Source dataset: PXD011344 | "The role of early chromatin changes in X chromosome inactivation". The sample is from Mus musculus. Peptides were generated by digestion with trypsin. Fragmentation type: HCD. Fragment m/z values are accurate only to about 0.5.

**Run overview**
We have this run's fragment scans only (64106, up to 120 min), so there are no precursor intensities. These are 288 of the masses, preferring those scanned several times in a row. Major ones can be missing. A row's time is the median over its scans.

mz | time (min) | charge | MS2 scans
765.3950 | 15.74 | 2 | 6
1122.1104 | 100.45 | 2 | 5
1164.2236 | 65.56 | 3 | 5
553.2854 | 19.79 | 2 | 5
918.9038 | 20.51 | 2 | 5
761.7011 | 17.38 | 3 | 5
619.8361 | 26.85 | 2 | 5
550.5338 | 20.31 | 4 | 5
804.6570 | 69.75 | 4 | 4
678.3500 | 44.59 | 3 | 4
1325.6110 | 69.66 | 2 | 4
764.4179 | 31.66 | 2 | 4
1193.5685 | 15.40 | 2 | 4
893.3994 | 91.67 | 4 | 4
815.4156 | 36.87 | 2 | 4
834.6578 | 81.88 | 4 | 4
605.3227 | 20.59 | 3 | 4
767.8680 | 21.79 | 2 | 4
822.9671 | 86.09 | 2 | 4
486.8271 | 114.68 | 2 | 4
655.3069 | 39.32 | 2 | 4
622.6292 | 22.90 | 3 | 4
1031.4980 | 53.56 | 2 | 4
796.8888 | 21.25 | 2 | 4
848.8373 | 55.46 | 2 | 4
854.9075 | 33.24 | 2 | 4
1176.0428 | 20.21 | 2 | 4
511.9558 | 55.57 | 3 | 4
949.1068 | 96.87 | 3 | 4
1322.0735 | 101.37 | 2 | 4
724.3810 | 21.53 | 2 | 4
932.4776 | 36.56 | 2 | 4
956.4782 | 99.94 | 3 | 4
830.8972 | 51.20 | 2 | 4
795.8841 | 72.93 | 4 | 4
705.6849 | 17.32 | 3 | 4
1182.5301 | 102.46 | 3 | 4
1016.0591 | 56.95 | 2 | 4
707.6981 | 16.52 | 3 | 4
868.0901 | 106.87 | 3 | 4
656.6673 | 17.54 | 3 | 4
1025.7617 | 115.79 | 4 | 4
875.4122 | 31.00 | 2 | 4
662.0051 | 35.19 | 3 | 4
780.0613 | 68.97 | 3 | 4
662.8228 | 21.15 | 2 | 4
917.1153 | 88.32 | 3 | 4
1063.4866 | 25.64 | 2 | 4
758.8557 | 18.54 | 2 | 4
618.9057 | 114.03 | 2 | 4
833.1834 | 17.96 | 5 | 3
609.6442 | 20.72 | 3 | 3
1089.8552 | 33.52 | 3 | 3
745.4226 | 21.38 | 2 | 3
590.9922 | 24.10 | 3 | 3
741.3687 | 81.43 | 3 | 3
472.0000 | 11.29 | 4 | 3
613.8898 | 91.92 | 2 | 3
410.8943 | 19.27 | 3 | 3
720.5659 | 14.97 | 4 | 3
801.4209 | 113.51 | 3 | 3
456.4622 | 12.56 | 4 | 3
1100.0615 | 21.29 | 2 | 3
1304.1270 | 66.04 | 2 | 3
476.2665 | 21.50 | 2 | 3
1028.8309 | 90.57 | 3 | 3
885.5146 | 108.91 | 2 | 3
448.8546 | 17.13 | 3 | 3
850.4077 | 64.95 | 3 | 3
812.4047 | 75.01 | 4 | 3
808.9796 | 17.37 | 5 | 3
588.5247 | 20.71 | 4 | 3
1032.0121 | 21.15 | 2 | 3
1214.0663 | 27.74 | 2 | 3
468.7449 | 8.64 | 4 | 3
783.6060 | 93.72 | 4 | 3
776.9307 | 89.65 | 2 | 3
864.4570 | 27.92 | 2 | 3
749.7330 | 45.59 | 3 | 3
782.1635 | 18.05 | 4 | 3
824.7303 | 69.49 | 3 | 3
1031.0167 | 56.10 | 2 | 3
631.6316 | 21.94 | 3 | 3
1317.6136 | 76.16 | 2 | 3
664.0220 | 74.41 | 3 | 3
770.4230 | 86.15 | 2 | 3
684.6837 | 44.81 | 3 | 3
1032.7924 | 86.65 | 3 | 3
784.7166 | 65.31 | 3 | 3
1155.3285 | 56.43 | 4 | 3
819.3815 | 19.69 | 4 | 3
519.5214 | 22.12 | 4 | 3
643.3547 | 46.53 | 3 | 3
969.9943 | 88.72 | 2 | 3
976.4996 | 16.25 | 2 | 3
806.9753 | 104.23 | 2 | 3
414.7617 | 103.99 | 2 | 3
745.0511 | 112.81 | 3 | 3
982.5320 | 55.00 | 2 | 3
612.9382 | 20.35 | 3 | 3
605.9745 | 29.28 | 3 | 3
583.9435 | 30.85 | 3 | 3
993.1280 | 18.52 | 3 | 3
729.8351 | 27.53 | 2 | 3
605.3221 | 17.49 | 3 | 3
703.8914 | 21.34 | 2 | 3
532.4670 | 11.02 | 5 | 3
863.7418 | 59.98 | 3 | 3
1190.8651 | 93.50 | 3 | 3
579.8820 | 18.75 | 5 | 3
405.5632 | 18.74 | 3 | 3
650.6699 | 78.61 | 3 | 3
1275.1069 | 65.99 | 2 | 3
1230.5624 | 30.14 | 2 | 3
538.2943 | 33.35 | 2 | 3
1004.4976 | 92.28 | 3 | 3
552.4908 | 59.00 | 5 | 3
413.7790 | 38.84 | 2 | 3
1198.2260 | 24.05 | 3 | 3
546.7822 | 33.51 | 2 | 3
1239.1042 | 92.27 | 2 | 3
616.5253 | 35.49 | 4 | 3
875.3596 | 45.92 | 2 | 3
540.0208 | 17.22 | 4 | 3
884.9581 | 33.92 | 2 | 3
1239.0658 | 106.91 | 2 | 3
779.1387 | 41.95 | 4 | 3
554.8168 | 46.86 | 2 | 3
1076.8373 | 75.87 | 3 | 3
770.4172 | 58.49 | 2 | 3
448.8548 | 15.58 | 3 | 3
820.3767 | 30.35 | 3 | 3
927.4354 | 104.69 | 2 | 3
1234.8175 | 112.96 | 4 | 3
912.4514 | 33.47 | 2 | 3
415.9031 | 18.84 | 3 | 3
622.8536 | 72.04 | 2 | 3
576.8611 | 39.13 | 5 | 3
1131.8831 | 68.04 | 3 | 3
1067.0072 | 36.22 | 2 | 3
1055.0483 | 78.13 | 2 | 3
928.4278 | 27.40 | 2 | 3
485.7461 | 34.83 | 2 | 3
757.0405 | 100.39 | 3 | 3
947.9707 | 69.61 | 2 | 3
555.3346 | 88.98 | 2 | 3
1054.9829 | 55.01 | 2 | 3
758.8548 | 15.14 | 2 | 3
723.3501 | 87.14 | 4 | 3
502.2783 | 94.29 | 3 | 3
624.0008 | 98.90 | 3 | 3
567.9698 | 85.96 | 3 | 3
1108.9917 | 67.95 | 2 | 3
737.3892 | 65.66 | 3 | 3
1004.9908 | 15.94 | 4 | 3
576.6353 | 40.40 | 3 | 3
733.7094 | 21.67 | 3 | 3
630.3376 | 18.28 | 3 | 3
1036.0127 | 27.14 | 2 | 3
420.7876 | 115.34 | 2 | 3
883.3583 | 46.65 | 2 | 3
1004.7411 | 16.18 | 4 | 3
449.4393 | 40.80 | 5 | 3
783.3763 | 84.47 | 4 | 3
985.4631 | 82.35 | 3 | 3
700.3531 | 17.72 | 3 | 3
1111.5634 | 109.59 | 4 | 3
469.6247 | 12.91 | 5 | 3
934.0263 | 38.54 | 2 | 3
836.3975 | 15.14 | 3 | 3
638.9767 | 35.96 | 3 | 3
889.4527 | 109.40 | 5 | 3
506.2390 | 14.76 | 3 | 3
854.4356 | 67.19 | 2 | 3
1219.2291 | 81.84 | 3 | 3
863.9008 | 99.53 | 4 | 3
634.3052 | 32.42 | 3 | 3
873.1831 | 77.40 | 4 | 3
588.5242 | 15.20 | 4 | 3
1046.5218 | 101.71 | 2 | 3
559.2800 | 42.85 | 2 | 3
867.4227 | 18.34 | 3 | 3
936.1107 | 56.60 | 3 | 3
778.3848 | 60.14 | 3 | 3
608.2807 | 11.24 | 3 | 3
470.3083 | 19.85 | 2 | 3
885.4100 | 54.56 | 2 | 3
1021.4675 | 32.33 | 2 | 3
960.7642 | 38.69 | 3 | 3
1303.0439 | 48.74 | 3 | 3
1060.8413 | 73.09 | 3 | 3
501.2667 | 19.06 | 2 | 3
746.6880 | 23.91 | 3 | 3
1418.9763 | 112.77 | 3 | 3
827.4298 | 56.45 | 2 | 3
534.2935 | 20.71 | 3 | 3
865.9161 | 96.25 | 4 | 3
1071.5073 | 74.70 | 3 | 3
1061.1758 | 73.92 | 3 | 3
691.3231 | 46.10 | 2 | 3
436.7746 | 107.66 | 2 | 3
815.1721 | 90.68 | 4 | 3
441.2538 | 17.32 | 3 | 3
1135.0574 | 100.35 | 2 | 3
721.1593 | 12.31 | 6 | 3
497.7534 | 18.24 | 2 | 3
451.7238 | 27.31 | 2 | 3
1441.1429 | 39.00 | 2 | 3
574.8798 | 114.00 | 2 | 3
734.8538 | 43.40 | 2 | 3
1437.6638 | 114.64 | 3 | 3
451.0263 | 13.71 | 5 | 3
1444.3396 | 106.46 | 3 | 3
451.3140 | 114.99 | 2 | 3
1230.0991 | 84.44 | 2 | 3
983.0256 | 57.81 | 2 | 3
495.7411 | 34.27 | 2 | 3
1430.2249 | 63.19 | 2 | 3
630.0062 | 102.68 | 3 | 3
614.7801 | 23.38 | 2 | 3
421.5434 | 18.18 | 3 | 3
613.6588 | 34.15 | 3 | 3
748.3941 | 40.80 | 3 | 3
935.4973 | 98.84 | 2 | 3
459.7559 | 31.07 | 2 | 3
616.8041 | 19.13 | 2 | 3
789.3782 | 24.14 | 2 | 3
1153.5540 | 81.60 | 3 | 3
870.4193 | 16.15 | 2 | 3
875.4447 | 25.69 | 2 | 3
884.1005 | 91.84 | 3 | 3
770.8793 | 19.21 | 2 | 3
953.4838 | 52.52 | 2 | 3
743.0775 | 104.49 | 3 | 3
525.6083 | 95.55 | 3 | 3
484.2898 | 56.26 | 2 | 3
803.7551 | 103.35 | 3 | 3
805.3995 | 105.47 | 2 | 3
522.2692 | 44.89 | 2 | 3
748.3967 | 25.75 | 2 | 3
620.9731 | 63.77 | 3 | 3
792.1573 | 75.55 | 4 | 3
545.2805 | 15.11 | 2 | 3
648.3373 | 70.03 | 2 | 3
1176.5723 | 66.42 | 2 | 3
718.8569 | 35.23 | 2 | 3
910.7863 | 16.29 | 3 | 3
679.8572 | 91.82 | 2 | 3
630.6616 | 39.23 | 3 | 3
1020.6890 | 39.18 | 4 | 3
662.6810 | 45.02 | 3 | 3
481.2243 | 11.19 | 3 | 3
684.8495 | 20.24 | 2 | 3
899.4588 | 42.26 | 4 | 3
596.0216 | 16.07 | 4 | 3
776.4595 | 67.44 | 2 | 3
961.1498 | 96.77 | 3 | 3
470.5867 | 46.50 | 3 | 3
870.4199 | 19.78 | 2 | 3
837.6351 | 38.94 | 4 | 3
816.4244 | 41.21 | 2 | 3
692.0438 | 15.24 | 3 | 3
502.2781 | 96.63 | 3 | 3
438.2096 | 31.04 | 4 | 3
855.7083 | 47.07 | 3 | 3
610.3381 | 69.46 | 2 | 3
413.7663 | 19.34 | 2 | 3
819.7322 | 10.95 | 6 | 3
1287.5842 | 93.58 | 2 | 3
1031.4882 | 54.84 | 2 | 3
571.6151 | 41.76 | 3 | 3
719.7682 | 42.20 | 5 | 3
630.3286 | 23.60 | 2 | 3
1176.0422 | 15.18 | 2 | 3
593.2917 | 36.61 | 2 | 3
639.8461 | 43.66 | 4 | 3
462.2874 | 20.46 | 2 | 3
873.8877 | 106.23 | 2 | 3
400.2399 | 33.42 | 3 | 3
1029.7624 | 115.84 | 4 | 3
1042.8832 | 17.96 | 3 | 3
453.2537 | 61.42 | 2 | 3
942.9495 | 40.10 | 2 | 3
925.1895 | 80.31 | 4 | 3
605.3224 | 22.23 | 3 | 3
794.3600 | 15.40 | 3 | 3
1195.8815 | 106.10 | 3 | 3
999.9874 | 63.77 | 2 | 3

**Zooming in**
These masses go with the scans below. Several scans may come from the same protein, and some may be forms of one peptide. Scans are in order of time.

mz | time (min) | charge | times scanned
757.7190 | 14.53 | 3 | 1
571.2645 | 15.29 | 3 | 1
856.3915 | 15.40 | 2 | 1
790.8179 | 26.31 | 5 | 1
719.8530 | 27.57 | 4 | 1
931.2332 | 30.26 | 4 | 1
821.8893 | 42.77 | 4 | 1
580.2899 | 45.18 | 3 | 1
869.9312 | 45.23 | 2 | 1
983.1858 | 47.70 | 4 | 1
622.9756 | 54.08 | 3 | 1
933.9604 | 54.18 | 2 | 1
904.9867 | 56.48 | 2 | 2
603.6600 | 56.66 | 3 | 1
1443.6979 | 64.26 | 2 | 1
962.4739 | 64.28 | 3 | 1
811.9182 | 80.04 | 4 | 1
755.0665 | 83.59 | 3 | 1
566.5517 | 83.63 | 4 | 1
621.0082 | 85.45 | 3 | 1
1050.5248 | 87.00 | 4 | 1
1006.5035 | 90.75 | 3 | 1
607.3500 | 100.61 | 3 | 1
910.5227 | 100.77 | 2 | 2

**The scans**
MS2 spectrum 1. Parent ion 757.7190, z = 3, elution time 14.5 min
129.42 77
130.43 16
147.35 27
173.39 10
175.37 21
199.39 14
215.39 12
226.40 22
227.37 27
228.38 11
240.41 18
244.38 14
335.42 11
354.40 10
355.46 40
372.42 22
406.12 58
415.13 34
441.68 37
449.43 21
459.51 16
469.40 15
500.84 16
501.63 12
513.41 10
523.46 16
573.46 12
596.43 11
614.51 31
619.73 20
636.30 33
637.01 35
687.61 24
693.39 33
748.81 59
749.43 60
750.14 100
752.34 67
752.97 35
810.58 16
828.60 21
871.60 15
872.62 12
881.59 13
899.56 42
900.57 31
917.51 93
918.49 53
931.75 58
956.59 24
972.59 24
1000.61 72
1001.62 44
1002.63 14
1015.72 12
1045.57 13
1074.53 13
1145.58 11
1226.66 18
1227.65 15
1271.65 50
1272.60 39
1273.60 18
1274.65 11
Candidates, best first: {"RAPSTTITATPEKPQQDNGMK": "99%"}
Source protein: Protein cordon-bleu (Cobl, Q5NBX1)
Ions assigned:
y8 917.51
b10 1000.61
y8+i 918.49
y11 1271.65
b10+i 1001.62
b9 899.56
y11+i 1272.60
b8^2 415.13
y11^2 636.30
b9+i 900.57
b8 828.60
y4 449.43
b12 1226.66
b8-H2O 810.58
y9^2 523.46
b10^2 500.84
y8^2 459.51
a9 or y16-NH3^2 871.60
b12+i 1227.65
y9 1045.57
b9-H2O 881.59
b6-H2O 596.43
b5 513.41

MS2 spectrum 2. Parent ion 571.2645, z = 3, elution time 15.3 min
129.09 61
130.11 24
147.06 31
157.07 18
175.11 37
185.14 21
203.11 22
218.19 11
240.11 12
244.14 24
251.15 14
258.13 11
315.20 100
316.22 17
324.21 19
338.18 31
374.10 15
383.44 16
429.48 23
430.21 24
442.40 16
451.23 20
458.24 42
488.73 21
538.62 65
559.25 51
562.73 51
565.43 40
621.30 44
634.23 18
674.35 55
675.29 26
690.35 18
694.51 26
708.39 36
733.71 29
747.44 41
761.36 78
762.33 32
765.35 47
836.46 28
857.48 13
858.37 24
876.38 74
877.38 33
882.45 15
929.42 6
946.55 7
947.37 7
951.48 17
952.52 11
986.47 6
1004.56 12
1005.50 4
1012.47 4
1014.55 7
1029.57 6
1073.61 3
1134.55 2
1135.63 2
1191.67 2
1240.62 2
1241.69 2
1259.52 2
Candidates, best first: {"AEHLGLSGADSDEDPAK": "99%"}
Source protein: Protein cordon-bleu (Cobl, Q5NBX1)
Ions assigned:
y3 315.20
y7 761.36
y8 876.38
y1-H2O 129.09
y6 674.35
y5 559.25
b8 765.35
b6 621.30
precursor-H2O^3 565.43
b7 708.39
y8+i 877.38
y7+i 762.33
y1 147.06
b3 338.18
b9 836.46
y6+i 675.29
y4 430.21
y8-H2O 858.37
b4 451.23
b7-H2O or b14-H2O^2 690.35
b10 951.48
b8^2 383.44
b8-H2O^2 374.10
y10 1004.56
y2 218.19
b10+i 952.52
y9-H2O 929.42
y10-H2O 986.47
y10+i 1005.50

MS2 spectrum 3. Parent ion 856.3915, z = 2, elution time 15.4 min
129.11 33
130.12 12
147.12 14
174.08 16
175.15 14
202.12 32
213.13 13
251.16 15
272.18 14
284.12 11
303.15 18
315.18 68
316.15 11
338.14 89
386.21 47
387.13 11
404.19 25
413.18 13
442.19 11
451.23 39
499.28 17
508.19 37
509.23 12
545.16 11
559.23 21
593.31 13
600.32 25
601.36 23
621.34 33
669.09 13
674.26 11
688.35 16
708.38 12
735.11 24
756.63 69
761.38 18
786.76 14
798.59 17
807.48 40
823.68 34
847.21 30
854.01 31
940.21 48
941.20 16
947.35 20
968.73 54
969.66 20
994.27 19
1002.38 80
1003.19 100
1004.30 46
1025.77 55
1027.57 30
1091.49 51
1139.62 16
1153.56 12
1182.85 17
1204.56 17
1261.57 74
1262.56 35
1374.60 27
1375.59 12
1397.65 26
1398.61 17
The same neutral mass as scan 2, at another charge and at about the same time. Shared peaks include that scan's b4, b6, b7, y1, y3, y5, y6 and y7.
Candidates, best first: {"AEHLGLSGADSDEDPAK": "99%"}
Source protein: Protein cordon-bleu (Cobl, Q5NBX1)
Ions assigned:
b3 338.14
y13 1261.57
y15^2 756.63
y3 315.18
y11 1091.49
b4 451.23
b5 508.19
y13+i 1262.56
b6 621.34
y1-H2O 129.11
precursor-H2O^2 847.21
y14 1374.60
b14 1397.65
y5 559.23
y9 947.35
y7 761.38
y12 1204.56
b14+i 1398.61
y1 147.12
a6 593.31
y4-NH3 413.18
y14+i 1375.59
b7 708.38
b5+i 509.23
b12 1153.56
y6 674.26

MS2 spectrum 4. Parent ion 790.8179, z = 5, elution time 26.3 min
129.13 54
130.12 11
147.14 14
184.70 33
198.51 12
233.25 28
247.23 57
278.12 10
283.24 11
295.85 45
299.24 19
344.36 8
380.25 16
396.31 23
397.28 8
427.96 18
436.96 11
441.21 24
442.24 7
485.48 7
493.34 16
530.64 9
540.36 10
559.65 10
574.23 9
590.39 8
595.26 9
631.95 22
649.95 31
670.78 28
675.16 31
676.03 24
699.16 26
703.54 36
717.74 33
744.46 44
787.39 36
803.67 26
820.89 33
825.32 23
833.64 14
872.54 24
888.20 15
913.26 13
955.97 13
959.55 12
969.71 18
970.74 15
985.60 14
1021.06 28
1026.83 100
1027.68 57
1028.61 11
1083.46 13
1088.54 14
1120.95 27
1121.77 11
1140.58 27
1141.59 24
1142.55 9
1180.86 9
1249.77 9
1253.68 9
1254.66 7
Candidates, best first: {"ARAPPPPGKPAAQNVHSEQKLPHDATLGSQQSLVYMK via the M+1 peak": "95%"}
Source protein: Protein cordon-bleu (Cobl, Q5NBX1)
Ions assigned:
y28^3 1026.83
b5^2 247.23
y1-H2O 129.13
b6^2 295.85
b8 744.46
y10 1140.58
y31^3 1120.95
y3 441.21
b9 872.54
y10+i 1141.59
b4 396.31
b3 299.24
b10 969.71
b5 493.34
y16^2 888.20
y1 147.14
y30^3 or b21^2 1088.54
y9 1083.46
b9^2 436.96
y4 540.36
y2 278.12
y21^2 1180.86
y11 1253.68
b4+i 397.28
b6 590.39
b7^2 344.36
b10^2 485.48
y3+i 442.24
y11+i 1254.66

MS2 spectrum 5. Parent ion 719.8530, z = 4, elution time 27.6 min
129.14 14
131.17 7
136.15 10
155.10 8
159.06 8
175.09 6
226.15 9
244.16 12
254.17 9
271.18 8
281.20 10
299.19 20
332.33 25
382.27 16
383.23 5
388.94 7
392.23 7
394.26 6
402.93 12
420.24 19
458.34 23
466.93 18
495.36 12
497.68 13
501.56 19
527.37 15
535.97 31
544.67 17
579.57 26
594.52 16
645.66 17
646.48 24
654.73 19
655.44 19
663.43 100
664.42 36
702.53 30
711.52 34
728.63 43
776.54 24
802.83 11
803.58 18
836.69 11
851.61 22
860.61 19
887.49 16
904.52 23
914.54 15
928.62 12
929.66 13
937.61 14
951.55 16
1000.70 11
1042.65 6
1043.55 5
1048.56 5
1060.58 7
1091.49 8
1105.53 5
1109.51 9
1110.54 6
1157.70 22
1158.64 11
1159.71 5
Candidates, best first: {"QHEHGTNQSSVCLPSNPGVQLPAGGHPK": "99%"}
Source protein: Protein cordon-bleu (Cobl, Q5NBX1)
Ions assigned:
y7 663.43
y15^2 728.63
y7+i 664.42
b13^2 711.52
b15^3 535.97
y12^2 579.57
y7^2 332.33
y8 776.54
y9 904.52
b16-H2O^2 851.61
y12 1157.70
y4-H2O 420.24
b16^2 860.61
b12^2 654.73
b15^2 803.58
b8^2 466.93
y9-NH3 887.49
b18^2 937.61
y1-H2O 129.14
y19^2 929.66
b7^2 402.93
y5 495.36
y2 244.16
b18-H2O^2 928.62
y12+i 1158.64
y17^2 836.69
y2-H2O 226.15
y8^2 388.94
y11 1060.58

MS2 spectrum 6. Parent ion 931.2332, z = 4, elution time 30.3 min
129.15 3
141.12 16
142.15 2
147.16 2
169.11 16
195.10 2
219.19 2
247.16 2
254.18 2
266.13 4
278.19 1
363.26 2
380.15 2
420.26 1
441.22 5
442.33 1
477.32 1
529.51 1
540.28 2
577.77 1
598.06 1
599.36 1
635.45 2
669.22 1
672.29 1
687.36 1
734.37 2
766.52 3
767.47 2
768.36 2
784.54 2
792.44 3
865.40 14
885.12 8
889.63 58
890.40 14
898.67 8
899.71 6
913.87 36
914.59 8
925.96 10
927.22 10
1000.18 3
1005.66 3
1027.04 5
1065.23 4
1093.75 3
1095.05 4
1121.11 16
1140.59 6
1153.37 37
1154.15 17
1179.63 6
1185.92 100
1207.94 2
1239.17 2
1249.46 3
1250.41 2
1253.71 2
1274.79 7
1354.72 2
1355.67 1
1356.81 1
Candidates, best first: {"APPPPGKPAAQNVHSEQKLPHDATLGSQQSLVYMK": "90%"}
Source protein: Protein cordon-bleu (Cobl, Q5NBX1)
Ions assigned:
y32^3 1153.37
a2 141.12
b2 169.11
y10 1140.59
y3 441.22
b3 266.13
y22^2 1249.46
y1-H2O 129.15
y4 540.28
y5-H2O 635.45
y11 1253.71
y1 147.16
y3+i 442.33

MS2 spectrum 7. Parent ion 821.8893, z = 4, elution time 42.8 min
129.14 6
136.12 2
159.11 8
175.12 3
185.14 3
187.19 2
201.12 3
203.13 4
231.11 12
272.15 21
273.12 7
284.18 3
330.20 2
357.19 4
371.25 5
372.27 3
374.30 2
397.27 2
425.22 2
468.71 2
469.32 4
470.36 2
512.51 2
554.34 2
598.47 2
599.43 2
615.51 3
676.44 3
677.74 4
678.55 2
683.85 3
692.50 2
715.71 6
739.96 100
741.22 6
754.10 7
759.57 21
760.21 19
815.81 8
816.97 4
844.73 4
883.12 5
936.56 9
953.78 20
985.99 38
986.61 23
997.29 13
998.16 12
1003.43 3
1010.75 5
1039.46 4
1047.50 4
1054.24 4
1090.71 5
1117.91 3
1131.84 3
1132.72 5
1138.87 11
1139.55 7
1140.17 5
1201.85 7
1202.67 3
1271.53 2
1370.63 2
Candidates, best first: {"TEVPPDDEPAYCPRPVYQYKPYQSSQAR": "90%"}
Source protein: Rho GTPase-activating protein 32 (Arhgap32, Q811P8)
Ions assigned:
y25^3 985.99
y12^2 759.57
y24^3 953.78
b2 231.11
b7 754.10
y20^2 1201.85
y9-NH3 1047.50
a2 203.13
y3-NH3 357.19
y6 676.44
y1 175.12
Y immonium 136.12
b3 330.20

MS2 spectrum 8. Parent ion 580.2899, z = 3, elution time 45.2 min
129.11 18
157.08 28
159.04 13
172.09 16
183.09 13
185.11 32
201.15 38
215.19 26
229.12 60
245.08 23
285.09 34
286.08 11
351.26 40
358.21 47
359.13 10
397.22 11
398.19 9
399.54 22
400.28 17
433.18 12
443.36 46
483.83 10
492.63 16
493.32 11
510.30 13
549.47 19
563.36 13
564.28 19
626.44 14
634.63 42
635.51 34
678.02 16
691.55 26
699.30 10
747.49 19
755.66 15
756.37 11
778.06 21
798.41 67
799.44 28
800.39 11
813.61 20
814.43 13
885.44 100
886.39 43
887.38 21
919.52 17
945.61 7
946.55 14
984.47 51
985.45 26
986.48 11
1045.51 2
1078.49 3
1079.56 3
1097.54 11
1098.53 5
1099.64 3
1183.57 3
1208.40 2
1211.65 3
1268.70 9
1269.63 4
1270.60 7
Candidates, best first: {"IDELGNLVSPHMNGSR": "99%"}
Source protein: Protein cordon-bleu (Cobl, Q5NBX1)
Ions assigned:
y8 885.44
y7 798.41
b2 229.12
y9 984.47
b3 358.21
y8^2 443.36
y8+i 886.39
y12^2 634.63
y6^2 351.26
a2 201.15
y1-H2O 157.08
y7+i 799.44
y9+i 985.45
y13^2 691.55
y2-NH3 245.08
y15^2 813.61
y5 564.28
y10^2 549.47
y9^2 492.63
b5-H2O 510.30
y4 433.18
y10 1097.54
y14^2 756.37
y9-H2O^2 483.83
b3+i 359.13
y12 1268.70
y10+i 1098.53
y12+i 1269.63
y11 1211.65

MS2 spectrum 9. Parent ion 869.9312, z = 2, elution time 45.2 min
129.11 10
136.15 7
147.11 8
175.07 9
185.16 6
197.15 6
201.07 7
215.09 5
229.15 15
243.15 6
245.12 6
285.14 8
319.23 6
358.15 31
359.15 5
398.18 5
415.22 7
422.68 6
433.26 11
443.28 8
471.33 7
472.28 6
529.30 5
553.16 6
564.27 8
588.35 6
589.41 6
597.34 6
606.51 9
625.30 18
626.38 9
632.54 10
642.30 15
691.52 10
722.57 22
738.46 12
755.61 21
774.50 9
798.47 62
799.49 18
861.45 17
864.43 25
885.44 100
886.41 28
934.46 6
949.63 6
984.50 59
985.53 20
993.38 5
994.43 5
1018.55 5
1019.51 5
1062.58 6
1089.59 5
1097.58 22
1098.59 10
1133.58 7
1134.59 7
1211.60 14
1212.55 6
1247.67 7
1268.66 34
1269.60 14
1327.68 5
The same neutral mass as scan 8, at another charge and at about the same time. Recurring here: scan 8's y5, y7, y8, y9, y10, y11, y12 and y13^2.
Candidates, best first: {"IDELGNLVSPHMNGSR": "99%"}
Source protein: Protein cordon-bleu (Cobl, Q5NBX1)
Ions assigned:
y8 885.44
y7 798.47
y9 984.50
y12 1268.66
b3 358.15
y8+i 886.41
y10 1097.58
b7 or y14^2 755.61
y9+i 985.53
y7+i 799.49
b6-NH3 625.30
b2 229.15
b6 642.30
y11 1211.60
y12+i 1269.60
b7-NH3 738.46
y4 433.26
y13^2 691.52
y10+i 1098.59
y1 175.07
b6-NH3+i 626.38
y11^2 606.51
y5 564.27
b4 471.33
y4-H2O 415.22
a2 201.07
y2-NH3 245.12
y3 319.23
b11^2 588.35
y11-H2O^2 597.34
y11+i 1212.55
b3+i 359.15

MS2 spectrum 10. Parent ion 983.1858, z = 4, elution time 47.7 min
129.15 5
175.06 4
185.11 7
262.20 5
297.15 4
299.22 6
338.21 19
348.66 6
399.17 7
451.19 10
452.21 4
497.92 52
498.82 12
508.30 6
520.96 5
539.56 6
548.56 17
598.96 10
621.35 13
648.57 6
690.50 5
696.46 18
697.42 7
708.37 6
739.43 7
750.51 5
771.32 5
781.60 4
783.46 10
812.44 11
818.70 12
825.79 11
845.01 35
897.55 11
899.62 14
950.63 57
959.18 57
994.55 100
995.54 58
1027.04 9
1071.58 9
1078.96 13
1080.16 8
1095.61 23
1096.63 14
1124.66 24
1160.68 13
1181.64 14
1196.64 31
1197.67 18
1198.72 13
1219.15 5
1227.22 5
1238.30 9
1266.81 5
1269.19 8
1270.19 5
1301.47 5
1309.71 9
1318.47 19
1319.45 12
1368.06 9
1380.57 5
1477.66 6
Candidates, best first: {"AEHLGLSGADS[Phospho]DEDPAKSASGGDLNGCVTTPNSPSLHSR": "50%", "AEHLGLS[Phospho]GADSDEDPAKSASGGDLNGCVTTPNSPSLHSR": "40%"}
These differ only in where the modification sits.
Source protein: Protein cordon-bleu (Cobl, Q5NBX1)
Ions assigned for the first candidate:
y9 994.55
y9+i 995.54
precursor-H3PO4^4 959.18
y9^2 497.92
b26^3 845.01
y11 1196.64
b23^2 1124.66
y10 1095.61
b27^2 or b28-H3PO4^2 1318.47
b3 338.21
y6 696.46
y11+i 1197.67
y10^2 548.56
y10+i 1096.63
y17^2 899.62
y35^3 1160.68
b6 621.35
y22^2 or b33^3 1078.96
y25^3 818.70
y8 897.55
b25^3 825.79
y7 783.46
b4 451.19
y11^2 598.96
b28^2 1368.06
b25^2 1238.30
b27-H3PO4^2 1269.19
y3 399.17
y6+i 697.42
b7 708.37
y6^2 348.66
y12^2 648.57
b14 1477.66
b5 508.30
y2 262.20
b26^2 1266.81
y25^2 1227.22
y1 175.06
b4+i 452.21

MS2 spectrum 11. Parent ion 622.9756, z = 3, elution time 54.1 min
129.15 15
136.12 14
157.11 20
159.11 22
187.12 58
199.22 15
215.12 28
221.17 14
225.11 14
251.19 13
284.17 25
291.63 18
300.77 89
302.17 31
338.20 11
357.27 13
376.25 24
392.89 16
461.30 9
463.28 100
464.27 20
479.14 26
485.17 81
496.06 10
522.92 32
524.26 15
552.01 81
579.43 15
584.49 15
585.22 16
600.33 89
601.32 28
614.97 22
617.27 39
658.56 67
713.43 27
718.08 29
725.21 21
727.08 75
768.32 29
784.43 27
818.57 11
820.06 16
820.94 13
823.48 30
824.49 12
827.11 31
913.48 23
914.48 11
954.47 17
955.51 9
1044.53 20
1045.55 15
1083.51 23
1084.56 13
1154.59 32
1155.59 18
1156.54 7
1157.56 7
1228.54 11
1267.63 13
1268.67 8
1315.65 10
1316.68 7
Candidates, best first: {"DVSLHSALMEAIHSSGGR": "99%"}
Source protein: Protein cordon-bleu (Cobl, Q5NBX1)
Ions assigned:
y5 463.28
y6^2 300.77
y6 600.33
y16^3 552.01
y14^3 485.17
y14^2 727.08
y13^2 658.56
a2 187.12
precursor-H2O^3 617.27
y10^2 522.92
b11 1154.59
y16^2 827.11
b3 302.17
b8 823.48
y14-H2O^2 718.08
y6+i 601.32
b2 215.12
y8 784.43
y7 713.43
b3-H2O 284.17
y4 376.25
y9 913.48
b10 1083.51
y12^2 614.97
y5+i 464.27
y10 1044.53
y1-H2O 157.11
b11+i 1155.59
b9 954.47
y8^2 392.89
y11^2 579.43
y10+i 1045.55
y7^2 357.27
b12 1267.63
b10+i 1084.56
b8+i 824.49
y9+i 914.48
y12 1228.54
b16^2 818.57
y13 1315.65
b9+i 955.51
b12+i 1268.67
y13+i 1316.68
y11 1157.56

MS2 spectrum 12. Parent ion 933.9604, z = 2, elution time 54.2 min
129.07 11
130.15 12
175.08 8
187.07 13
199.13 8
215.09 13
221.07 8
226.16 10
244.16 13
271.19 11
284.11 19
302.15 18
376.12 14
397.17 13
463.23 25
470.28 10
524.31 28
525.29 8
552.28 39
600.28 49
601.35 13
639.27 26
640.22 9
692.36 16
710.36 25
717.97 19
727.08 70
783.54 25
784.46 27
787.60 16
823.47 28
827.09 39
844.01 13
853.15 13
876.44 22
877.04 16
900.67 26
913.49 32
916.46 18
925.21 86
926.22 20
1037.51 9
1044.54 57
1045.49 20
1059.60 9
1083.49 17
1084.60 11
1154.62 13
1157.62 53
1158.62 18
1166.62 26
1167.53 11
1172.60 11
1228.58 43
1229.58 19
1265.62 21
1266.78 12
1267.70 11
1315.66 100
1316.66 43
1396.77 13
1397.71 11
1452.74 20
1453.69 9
The same neutral mass as scan 11, at another charge and at about the same time. Shared peaks include that scan's y8, y9, y10, y11, y12, y13, y14^2 and y16^2.
Candidates, best first: {"DVSLHSALMEAIHSSGGR": "99%"}
Source protein: Protein cordon-bleu (Cobl, Q5NBX1)
Ions assigned:
y13 1315.66
precursor-H2O^2 925.21
y14^2 727.08
y10 1044.54
y11 1157.62
y6 600.28
y13+i 1316.66
y12 1228.58
b5 552.28
y16^2 827.09
y9 913.49
a5 524.31
b8 823.47
y8 784.46
b6 639.27
y15^2 783.54
y5 463.23
b7 710.36
y17^2 876.44
y10+i 1045.49
y14 1452.74
b3-H2O 284.11
y12+i 1229.58
y11+i 1158.62
b3 302.15
b10 1083.49
b7-H2O 692.36
y4 376.12
b2 215.09
b11 1154.62
b4-H2O 397.17
y6+i 601.35
a2 187.07
b10+i 1084.60
y3-H2O 271.19
b6+i 640.22
y14+i 1453.69
y1 175.08

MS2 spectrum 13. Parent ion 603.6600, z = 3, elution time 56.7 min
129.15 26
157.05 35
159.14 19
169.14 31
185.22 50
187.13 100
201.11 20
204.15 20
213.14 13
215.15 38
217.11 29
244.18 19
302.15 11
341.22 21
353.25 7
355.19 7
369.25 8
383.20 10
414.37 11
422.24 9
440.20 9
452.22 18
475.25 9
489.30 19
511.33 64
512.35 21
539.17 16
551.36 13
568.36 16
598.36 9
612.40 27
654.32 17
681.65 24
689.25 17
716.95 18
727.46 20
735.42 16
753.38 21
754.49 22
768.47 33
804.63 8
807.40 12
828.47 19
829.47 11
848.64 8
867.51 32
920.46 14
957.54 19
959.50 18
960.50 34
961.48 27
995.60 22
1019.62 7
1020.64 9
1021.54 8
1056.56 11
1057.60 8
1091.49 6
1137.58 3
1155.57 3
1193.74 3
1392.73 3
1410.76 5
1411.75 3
Candidates, best first: {"TISPPSAVVETDTPPIGK": "99%"}
Source protein: Protein cordon-bleu (Cobl, Q5NBX1)
Ions assigned:
a2 187.13
y5 511.33
b2 215.15
y6 612.40
y1-H2O 129.15
y15^2 754.49
y5+i 512.35
b8 753.38
y7 727.46
y2 204.15
y3^2 159.14
y9 957.54
y8 828.47
b7 654.32
b8-H2O 735.42
y4 414.37
y8+i 829.47
y10 1056.56
b3 302.15
y10+i 1057.60
y7-H2O^2 355.19
y14 1410.76
y11-H2O 1137.58
y14+i 1411.75
y11 1155.57
y14-H2O 1392.73

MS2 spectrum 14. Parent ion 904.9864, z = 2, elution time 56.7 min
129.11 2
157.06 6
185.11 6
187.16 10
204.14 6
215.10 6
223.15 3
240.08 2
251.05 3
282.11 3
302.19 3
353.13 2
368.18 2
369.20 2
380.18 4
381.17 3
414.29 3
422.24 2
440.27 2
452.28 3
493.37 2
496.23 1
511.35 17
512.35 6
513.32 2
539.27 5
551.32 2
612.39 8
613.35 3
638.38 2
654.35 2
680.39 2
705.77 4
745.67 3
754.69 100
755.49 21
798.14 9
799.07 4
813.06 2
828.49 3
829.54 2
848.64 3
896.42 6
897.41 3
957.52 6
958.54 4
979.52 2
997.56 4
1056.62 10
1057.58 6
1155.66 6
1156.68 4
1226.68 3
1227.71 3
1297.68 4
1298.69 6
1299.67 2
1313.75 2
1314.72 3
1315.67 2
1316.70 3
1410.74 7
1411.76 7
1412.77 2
The same neutral mass as scan 13, at another charge and at about the same time. Shared peaks include scan 13's y5, y6, y8, y9, y10, y11, y14 and y15^2.
Candidates, best first: {"TISPPSAVVETDTPPIGK": "99%"}
Source protein: Protein cordon-bleu (Cobl, Q5NBX1)
Ions assigned:
y15^2 754.69
y5 511.35
y10 1056.62
a2 or y2-NH3 187.16
y16^2 798.14
y6 612.39
y14 1410.74
y14+i 1411.76
y11 1155.66
y10+i 1057.58
y9 957.52
b13 1298.69
y5+i 512.35
y2 204.14
b2 215.10
y9+i 958.54
y11+i 1156.68
y6+i 613.35
y8 828.49
y12 1226.68
y4 414.29
b3 302.19
y12+i 1227.71
y1-H2O 129.11
b13+i 1299.67
y13 1313.75
b7 654.35
y5-H2O 493.37
b5 496.23

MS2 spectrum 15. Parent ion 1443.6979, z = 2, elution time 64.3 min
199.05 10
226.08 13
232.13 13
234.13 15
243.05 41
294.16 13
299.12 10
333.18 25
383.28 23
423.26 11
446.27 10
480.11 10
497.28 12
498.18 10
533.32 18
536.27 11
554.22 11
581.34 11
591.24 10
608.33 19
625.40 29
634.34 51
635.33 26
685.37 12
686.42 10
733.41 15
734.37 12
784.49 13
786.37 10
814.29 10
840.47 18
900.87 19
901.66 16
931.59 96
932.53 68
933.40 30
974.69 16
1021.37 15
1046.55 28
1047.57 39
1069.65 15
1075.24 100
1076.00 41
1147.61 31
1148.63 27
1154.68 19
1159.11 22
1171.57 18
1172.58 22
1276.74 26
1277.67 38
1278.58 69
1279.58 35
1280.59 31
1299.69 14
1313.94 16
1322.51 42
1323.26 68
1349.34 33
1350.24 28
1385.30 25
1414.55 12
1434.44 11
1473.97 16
Candidates, best first: {"NQPTLANTSEN[Deamidated]ENPVETDPTVTSLVSK": "55%", "NQPTLANTSENEN[Deamidated]PVETDPTVTSLVSK": "30%", "NQPTLAN[Deamidated]TSENENPVETDPTVTSLVSK": "5%"}
These differ only in where the modification sits.
Source protein: Protein cordon-bleu (Cobl, Q5NBX1)
Ions assigned for the first candidate:
y9 931.59
y9+i 932.53
y6 634.34
y25^2 1322.51
b2 243.05
y11 1147.61
b6 625.40
y10 1046.55
y11+i 1148.63
y6+i 635.33
y12 1276.74
y3 333.18
b6-NH3 608.33
y5 533.32
b11 1171.57
b8 840.47
y7 733.41
y2 234.13
b2-NH3 226.08
b13 1414.55
b4-H2O 423.26
b5-H2O 536.27
b5 554.22
y4 446.27

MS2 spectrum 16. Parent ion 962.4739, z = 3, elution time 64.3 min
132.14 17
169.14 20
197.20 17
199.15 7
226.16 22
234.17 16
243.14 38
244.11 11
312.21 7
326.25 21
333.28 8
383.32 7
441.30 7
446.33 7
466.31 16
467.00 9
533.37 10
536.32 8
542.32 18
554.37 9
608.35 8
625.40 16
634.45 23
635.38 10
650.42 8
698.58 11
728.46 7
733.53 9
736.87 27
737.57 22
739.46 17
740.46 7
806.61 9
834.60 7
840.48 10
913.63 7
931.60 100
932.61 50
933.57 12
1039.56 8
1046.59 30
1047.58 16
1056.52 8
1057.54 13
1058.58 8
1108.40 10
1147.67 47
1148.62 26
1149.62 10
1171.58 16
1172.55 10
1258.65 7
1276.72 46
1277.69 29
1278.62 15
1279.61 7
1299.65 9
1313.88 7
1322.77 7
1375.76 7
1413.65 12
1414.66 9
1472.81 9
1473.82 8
Candidates, best first: {"NQPTLANTSENENPVETDPTVTSLVSK": "99%"}
Source protein: Protein cordon-bleu (Cobl, Q5NBX1)
Ions assigned:
y9 931.60
y9+i 932.61
y11 1147.67
y12 1276.72
b2 243.14
y10 1046.59
y12+i 1277.69
y14^2 736.87
y11+i 1148.62
y6 634.45
b2-NH3 226.16
b7 739.46
b6 625.40
y10+i 1047.58
y2 234.17
y9^2 466.31
b13 1413.65
b13-H2O^2 698.58
b8 840.48
y6+i 635.38
y5 533.37
y7 733.53
b12 1299.65
b13+i 1414.66
y14 1472.81
b5 554.37
b5-H2O 536.32
b10-NH3 1039.56
b10 1056.52
b6-NH3 608.35
b12^2 650.42
y3 333.28
y14+i 1473.82
b4 441.30
y12-H2O 1258.65
b7+i 740.46
y13 1375.76
y8 834.60
y9-H2O 913.63
y4 446.33
a3 312.21

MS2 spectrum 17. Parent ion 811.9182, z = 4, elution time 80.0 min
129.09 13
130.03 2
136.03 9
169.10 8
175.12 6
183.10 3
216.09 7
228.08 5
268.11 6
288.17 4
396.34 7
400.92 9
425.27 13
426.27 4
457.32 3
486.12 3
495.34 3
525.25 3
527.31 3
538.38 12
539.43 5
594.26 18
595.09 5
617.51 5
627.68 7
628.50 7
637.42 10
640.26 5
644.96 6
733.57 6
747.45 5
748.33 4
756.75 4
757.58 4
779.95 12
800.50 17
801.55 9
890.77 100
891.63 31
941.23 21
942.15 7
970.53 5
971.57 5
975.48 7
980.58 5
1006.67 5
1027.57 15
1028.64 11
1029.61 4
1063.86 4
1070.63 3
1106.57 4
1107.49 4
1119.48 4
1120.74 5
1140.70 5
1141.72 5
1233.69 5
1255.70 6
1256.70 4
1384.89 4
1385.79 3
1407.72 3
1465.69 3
Candidates, best first: {"VKGPIMSQYDNMTPAVQEDLGGIYVIHLR": "99%"}
Source protein: Rho GTPase-activating protein 32 (Arhgap32, Q811P8)
Ions assigned:
y16^2 890.77
y17^2 941.23
y16^3 594.26
y6 800.50
y9 1027.57
y3 425.27
y4 538.38
y9+i 1028.64
y5 637.42
y6+i 801.55
Y immonium 136.03
y6^2 400.92
y11^2 628.50
b3-NH3 268.11
y11 1255.70
y1 175.12
b2 228.08
b11 1233.69
y10 1140.70
y8 970.53
y4+i 539.43
y11+i 1256.70
b10 1119.48
y3+i 426.27
y2 288.17
y12 1384.89
y12+i 1385.79
b13 1465.69
b5 495.34
y7^2 457.32

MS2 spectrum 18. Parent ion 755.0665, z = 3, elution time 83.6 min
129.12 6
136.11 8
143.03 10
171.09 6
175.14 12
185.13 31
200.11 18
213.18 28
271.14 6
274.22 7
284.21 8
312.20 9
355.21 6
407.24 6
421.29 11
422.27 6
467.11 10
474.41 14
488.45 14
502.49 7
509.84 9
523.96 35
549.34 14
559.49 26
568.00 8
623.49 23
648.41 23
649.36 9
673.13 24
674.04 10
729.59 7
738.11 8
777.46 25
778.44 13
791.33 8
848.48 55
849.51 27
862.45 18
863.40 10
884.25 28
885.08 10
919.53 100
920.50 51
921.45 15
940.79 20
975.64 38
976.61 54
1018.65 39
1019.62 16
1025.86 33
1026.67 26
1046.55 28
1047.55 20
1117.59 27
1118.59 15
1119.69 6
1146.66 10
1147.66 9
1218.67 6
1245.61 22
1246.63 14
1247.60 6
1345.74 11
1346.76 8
Candidates, best first: {"LENRYDALAAQVAAEVQFVR": "99%"}
Source protein: Death-associated protein kinase 3 (Dapk3, O54784)
Ions assigned:
y8 919.53
y7 848.48
y8+i 920.50
y9 1018.65
b8 975.64
b9^2 523.96
b9 1046.55
b10 1117.59
y7+i 849.51
b10^2 559.49
y6 777.46
b12^2 673.13
b11^2 623.49
y5 648.41
b11 1245.61
b9+i 1047.55
b7 862.45
y9+i 1019.62
b10+i 1118.59
y4 549.34
b11+i 1246.63
b8^2 488.45
y6+i 778.44
y1 175.14
y3 421.29
b7+i 863.40
y10 1146.66
y9^2 509.84
y5+i 649.36
b6 791.33
Y immonium 136.11
y2 274.22

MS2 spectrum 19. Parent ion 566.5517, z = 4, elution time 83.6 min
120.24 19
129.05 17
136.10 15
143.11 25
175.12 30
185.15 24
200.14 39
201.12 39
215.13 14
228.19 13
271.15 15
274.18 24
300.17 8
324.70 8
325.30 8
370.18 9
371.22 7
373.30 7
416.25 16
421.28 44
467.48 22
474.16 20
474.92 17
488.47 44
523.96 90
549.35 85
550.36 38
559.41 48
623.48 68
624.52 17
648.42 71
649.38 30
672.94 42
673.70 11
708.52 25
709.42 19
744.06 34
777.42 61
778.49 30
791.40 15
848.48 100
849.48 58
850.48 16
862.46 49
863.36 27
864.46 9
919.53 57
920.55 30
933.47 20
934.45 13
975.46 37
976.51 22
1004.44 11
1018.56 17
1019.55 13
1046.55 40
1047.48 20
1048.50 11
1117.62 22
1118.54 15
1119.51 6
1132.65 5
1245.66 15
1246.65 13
The same neutral mass as scan 18, in a different charge state and at about the same time. Shared peaks include scan 18's y2, y3, y4, y5, y6, y7, y8 and y9.
Candidates, best first: {"LENRYDALAAQVAAEVQFVR": "99%"}
Source protein: Death-associated protein kinase 3 (Dapk3, O54784)
Ions assigned:
y7 848.48
b9^2 523.96
y4 549.35
y5 648.42
b11^2 623.48
y6 777.42
y7+i 849.48
y8 919.53
b7 862.46
b10^2 559.41
b8^2 488.47
y3 421.28
b12^2 672.94
b9 1046.55
y4+i 550.36
b8 975.46
b14^2 744.06
y6+i 778.49
y8+i 920.55
y5+i 649.38
y1 175.12
b7+i 863.36
b13^2 708.52
y2 274.18
b8+i 976.51
b10 1117.62
b9+i 1047.48
F immonium 120.24
y9 1018.56
Y immonium 136.10
b10+i 1118.54
b11 1245.66
b6 791.40
a2 215.13
b11+i 1246.65
y9+i 1019.55
y5^2 324.70

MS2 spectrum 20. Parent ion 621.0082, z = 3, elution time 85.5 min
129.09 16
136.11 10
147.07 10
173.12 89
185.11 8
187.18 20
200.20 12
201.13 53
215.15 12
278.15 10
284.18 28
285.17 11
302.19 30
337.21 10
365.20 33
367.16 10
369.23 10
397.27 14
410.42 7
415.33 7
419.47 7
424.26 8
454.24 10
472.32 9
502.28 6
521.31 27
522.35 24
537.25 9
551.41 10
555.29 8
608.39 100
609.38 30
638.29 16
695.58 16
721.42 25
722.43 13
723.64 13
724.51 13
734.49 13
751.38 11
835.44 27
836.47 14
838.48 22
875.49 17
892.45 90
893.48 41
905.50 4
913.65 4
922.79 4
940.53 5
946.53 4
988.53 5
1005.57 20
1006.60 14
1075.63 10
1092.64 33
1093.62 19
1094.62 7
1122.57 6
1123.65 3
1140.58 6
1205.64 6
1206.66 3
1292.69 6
Candidates, best first: {"SLTLGPSLSLGNISGVSMK": "99%"}
Source protein: Protein cordon-bleu (Cobl, Q5NBX1)
Ions assigned:
y6 608.39
y9 892.45
a2 173.12
b2 201.13
y9+i 893.48
y11 1092.64
y3 365.20
b3 302.19
y6+i 609.38
b3-H2O 284.18
y5 521.31
y8 835.44
y7 721.42
b9-H2O 838.48
y10 1005.57
y11+i 1093.62
y9-NH3 875.49
y14^2 695.58
y1-H2O 129.09
b4-H2O 397.27
y10+i 1006.60
y8+i 836.47
y7+i 722.43
b8-H2O 751.38
y2 278.15
y1 147.07
b6-H2O 551.41
b5-H2O 454.24
b5 472.32
b4 415.33
b12 1140.58
b12-H2O 1122.57
y12 1205.64
y13 1292.69
y10-NH3 988.53
y12+i 1206.66

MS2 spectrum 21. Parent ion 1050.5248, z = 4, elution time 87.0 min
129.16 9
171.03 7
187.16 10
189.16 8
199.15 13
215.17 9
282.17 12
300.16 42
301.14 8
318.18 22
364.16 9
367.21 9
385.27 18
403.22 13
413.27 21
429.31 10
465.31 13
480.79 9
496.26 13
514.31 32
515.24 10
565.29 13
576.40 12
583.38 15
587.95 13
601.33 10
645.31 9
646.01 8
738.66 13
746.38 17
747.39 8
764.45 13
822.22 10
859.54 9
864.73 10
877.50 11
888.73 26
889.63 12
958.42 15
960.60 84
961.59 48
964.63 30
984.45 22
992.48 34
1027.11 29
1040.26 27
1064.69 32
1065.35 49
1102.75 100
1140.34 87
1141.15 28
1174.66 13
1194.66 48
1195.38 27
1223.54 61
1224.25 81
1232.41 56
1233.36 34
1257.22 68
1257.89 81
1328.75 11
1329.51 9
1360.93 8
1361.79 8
Candidates, best first: {"ESTLTSYIILQTEEKPSSLSTDGQDADDTLPSSIFGPKK": "99%"}
Source protein: Protein cordon-bleu (Cobl, Q5NBX1)
Ions assigned:
y22^2 1140.34
y9 960.60
y35^3 1257.22
y34^3 1223.54
y24^2 1232.41
y9+i 961.59
y33^3 1194.66
b3-H2O 300.16
y30^3 1064.69
b5-H2O 514.31
y29^3 1027.11
y20^2 1040.26
y17^2 888.73
y28^3 984.45
b3 318.18
b4-H2O 413.27
y14^2 738.66
y11 1174.66
y11^2 587.95
a4 403.22
b2-H2O 199.15
b7-H2O 764.45
y5 576.40
b8-H2O 877.50
y4 429.31
b5-H2O+i 515.24
b6-H2O 601.33
y25^3 864.73
y9^2 480.79
y12^2 645.31
y4^2 215.17
y26^2 1360.93
a2 189.16

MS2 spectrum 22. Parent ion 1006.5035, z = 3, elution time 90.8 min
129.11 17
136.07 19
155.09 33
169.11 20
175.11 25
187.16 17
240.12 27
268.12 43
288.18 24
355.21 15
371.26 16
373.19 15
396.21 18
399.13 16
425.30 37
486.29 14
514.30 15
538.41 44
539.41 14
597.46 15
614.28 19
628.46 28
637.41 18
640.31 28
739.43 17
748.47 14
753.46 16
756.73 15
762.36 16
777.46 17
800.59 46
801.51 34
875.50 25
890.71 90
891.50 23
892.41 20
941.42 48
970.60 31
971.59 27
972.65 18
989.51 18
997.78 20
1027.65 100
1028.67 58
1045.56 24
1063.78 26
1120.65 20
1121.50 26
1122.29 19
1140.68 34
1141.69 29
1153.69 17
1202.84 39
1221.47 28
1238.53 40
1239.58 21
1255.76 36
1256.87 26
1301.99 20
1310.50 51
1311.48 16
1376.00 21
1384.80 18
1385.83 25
Compared with scan 17, this peptide measures about 227.16 Da lighter. Shared peaks include scan 17's y8, y9, y10, y11, y11^2, y12, y16^2 and y17^2. Moved by the same mass: that scan's b5 to 268.12 (b3 here), b13 to 1238.53 (b11 here).
Candidates, best first: {"GPIMSQYDNMTPAVQEDLGGIYVIHLR": "99%"}
Source protein: Rho GTPase-activating protein 32 (Arhgap32, Q811P8)
Ions assigned:
y9 1027.65
y16^2 890.71
y9+i 1028.67
y23^2 1310.50
y17^2 941.42
y6 800.59
y4 538.41
b3 268.12
b11 1238.53
y21^2 1202.84
y3 425.30
y11 1255.76
y10 1140.68
b2 155.09
y8 970.60
y10+i 1141.69
y11^2 628.46
b11-NH3 1221.47
a3 240.12
y20^2 1121.50
y11+i 1256.87
y19^2 1063.78
y1 175.11
y2 288.18
y24^2 1376.00
b11+i 1239.58
Y immonium 136.07
b6 614.28
y12 1384.80
b9-NH3 989.51
y5 637.41
b7 777.46
b14^2 753.46
b4 399.13
a4 371.26
y9^2 514.30
y4+i 539.41
b5 486.29

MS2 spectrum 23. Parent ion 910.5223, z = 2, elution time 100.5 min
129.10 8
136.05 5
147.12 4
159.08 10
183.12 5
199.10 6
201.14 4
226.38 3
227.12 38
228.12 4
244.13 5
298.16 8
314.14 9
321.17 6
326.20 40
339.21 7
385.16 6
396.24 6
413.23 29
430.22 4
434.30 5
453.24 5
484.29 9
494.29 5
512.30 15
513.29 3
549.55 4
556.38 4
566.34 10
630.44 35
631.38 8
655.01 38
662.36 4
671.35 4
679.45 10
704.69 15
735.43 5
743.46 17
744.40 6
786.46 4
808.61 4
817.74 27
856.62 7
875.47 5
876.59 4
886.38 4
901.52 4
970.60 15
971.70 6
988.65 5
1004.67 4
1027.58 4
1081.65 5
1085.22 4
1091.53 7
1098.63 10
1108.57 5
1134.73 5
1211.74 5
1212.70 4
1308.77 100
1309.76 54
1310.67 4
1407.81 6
Candidates, best first: {"VSPEVPLQNILPVICAK": "99%"}
Source protein: Protein cordon-bleu (Cobl, Q5NBX1)
Ions assigned:
y12 1308.77
y12+i 1309.76
y12^2 655.01
y6 630.44
b4 413.23
y15^2 817.74
y7 743.46
y9 970.60
y13^2 704.69
b5 512.30
a2 159.08
y10 1098.63
a5 484.29
y1-H2O 129.10
y6+i 631.38
y8 856.62
a4 385.16
y7+i 744.40
y9+i 971.70
y3 321.17
y13 1407.81
b4-NH3 396.24
y10-NH3 1081.65
b5-H2O 494.29
y11 1211.74
y4 434.30
precursor-H2O^2 901.52
y1 147.12
y11+i 1212.70
y2-NH3 201.14
b5+i 513.29

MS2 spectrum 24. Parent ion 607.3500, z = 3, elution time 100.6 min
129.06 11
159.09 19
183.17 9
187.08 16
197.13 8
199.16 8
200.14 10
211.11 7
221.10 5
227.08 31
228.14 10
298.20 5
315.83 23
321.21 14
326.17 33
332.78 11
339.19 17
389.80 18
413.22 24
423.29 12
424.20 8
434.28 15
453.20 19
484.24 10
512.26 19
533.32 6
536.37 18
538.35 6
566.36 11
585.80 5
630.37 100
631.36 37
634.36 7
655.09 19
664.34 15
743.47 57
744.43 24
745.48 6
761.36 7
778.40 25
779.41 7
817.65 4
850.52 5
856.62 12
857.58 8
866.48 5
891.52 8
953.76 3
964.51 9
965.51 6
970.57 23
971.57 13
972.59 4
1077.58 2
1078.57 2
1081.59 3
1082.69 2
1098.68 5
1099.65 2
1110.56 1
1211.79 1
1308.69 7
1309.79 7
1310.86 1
The same neutral mass as scan 23, at another charge and at about the same time. Recurring here: that scan's y7, y8, y9, y10, y11, y12, y12^2 and y15^2.
Candidates, best first: {"VSPEVPLQNILPVICAK": "99%"}
Source protein: Protein cordon-bleu (Cobl, Q5NBX1)
Ions assigned:
y6 630.37
y7 743.47
y6+i 631.36
y7+i 744.43
b4 413.22
y9 970.57
y6^2 315.83
b5 512.26
a2 159.09
y12^2 655.09
b2 187.08
y4 434.28
y3 321.21
y9+i 971.57
y8 856.62
y1-H2O 129.06
y2-H2O 200.14
b9 964.51
y8+i 857.58
y12+i 1309.79
y12 1308.69
y5 533.32
b9+i 965.51
y10 1098.68
b8 850.52
y15^2 817.65
y10-NH3 1081.59
y10-NH3+i 1082.69
y10+i 1099.65
b10 1077.58
y11 1211.79

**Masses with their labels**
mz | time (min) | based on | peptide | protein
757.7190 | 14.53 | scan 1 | RAPSTTITATPEKPQQDNGMK | Cobl
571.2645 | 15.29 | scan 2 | AEHLGLSGADSDEDPAK | Cobl
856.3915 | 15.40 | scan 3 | AEHLGLSGADSDEDPAK | Cobl
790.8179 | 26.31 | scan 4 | ARAPPPPGKPAAQNVHSEQKLPHDATLGSQQSLVYMK via the M+1 peak | Cobl
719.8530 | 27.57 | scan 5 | QHEHGTNQSSVCLPSNPGVQLPAGGHPK | Cobl
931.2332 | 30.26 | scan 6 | APPPPGKPAAQNVHSEQKLPHDATLGSQQSLVYMK | Cobl
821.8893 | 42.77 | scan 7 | TEVPPDDEPAYCPRPVYQYKPYQSSQAR | Arhgap32
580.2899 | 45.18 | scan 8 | IDELGNLVSPHMNGSR | Cobl
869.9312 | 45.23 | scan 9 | IDELGNLVSPHMNGSR | Cobl
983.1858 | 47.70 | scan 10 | AEHLGLSGADS[Phospho]DEDPAKSASGGDLNGCVTTPNSPSLHSR (site uncertain) | Cobl
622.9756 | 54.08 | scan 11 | DVSLHSALMEAIHSSGGR | Cobl
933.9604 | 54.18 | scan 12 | DVSLHSALMEAIHSSGGR | Cobl
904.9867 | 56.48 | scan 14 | TISPPSAVVETDTPPIGK | Cobl
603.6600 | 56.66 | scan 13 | TISPPSAVVETDTPPIGK | Cobl
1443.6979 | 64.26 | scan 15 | NQPTLANTSEN[Deamidated]ENPVETDPTVTSLVSK (site uncertain) | Cobl
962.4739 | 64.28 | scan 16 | NQPTLANTSENENPVETDPTVTSLVSK | Cobl
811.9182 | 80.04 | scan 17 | VKGPIMSQYDNMTPAVQEDLGGIYVIHLR | Arhgap32
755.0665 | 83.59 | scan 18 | LENRYDALAAQVAAEVQFVR | Dapk3
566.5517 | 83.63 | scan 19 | LENRYDALAAQVAAEVQFVR | Dapk3
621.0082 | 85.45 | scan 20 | SLTLGPSLSLGNISGVSMK | Cobl
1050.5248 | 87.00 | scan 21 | ESTLTSYIILQTEEKPSSLSTDGQDADDTLPSSIFGPKK | Cobl
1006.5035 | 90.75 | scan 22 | GPIMSQYDNMTPAVQEDLGGIYVIHLR | Arhgap32
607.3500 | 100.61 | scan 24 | VSPEVPLQNILPVICAK | Cobl
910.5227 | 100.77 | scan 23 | VSPEVPLQNILPVICAK | Cobl

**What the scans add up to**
- Scans 1, 2, 3, 4, 5, 6, 8, 9, 10, 11, 12, 13, 14, 15, 16, 20, 21, 23 and 24: 13 peptides of Protein cordon-bleu (Cobl, Q5NBX1). These scans cover residues 19-55, 171-187, 262-319, 686-712, 808-841, 865-885, 1000-1027, 1131-1169 and 1182-1199 of its 1337 residues.
- Scans 7, 17 and 22: 3 peptides of Rho GTPase-activating protein 32 (Arhgap32, Q811P8). These scans cover residues 1605-1632 and 1768-1796 of its 2089 residues.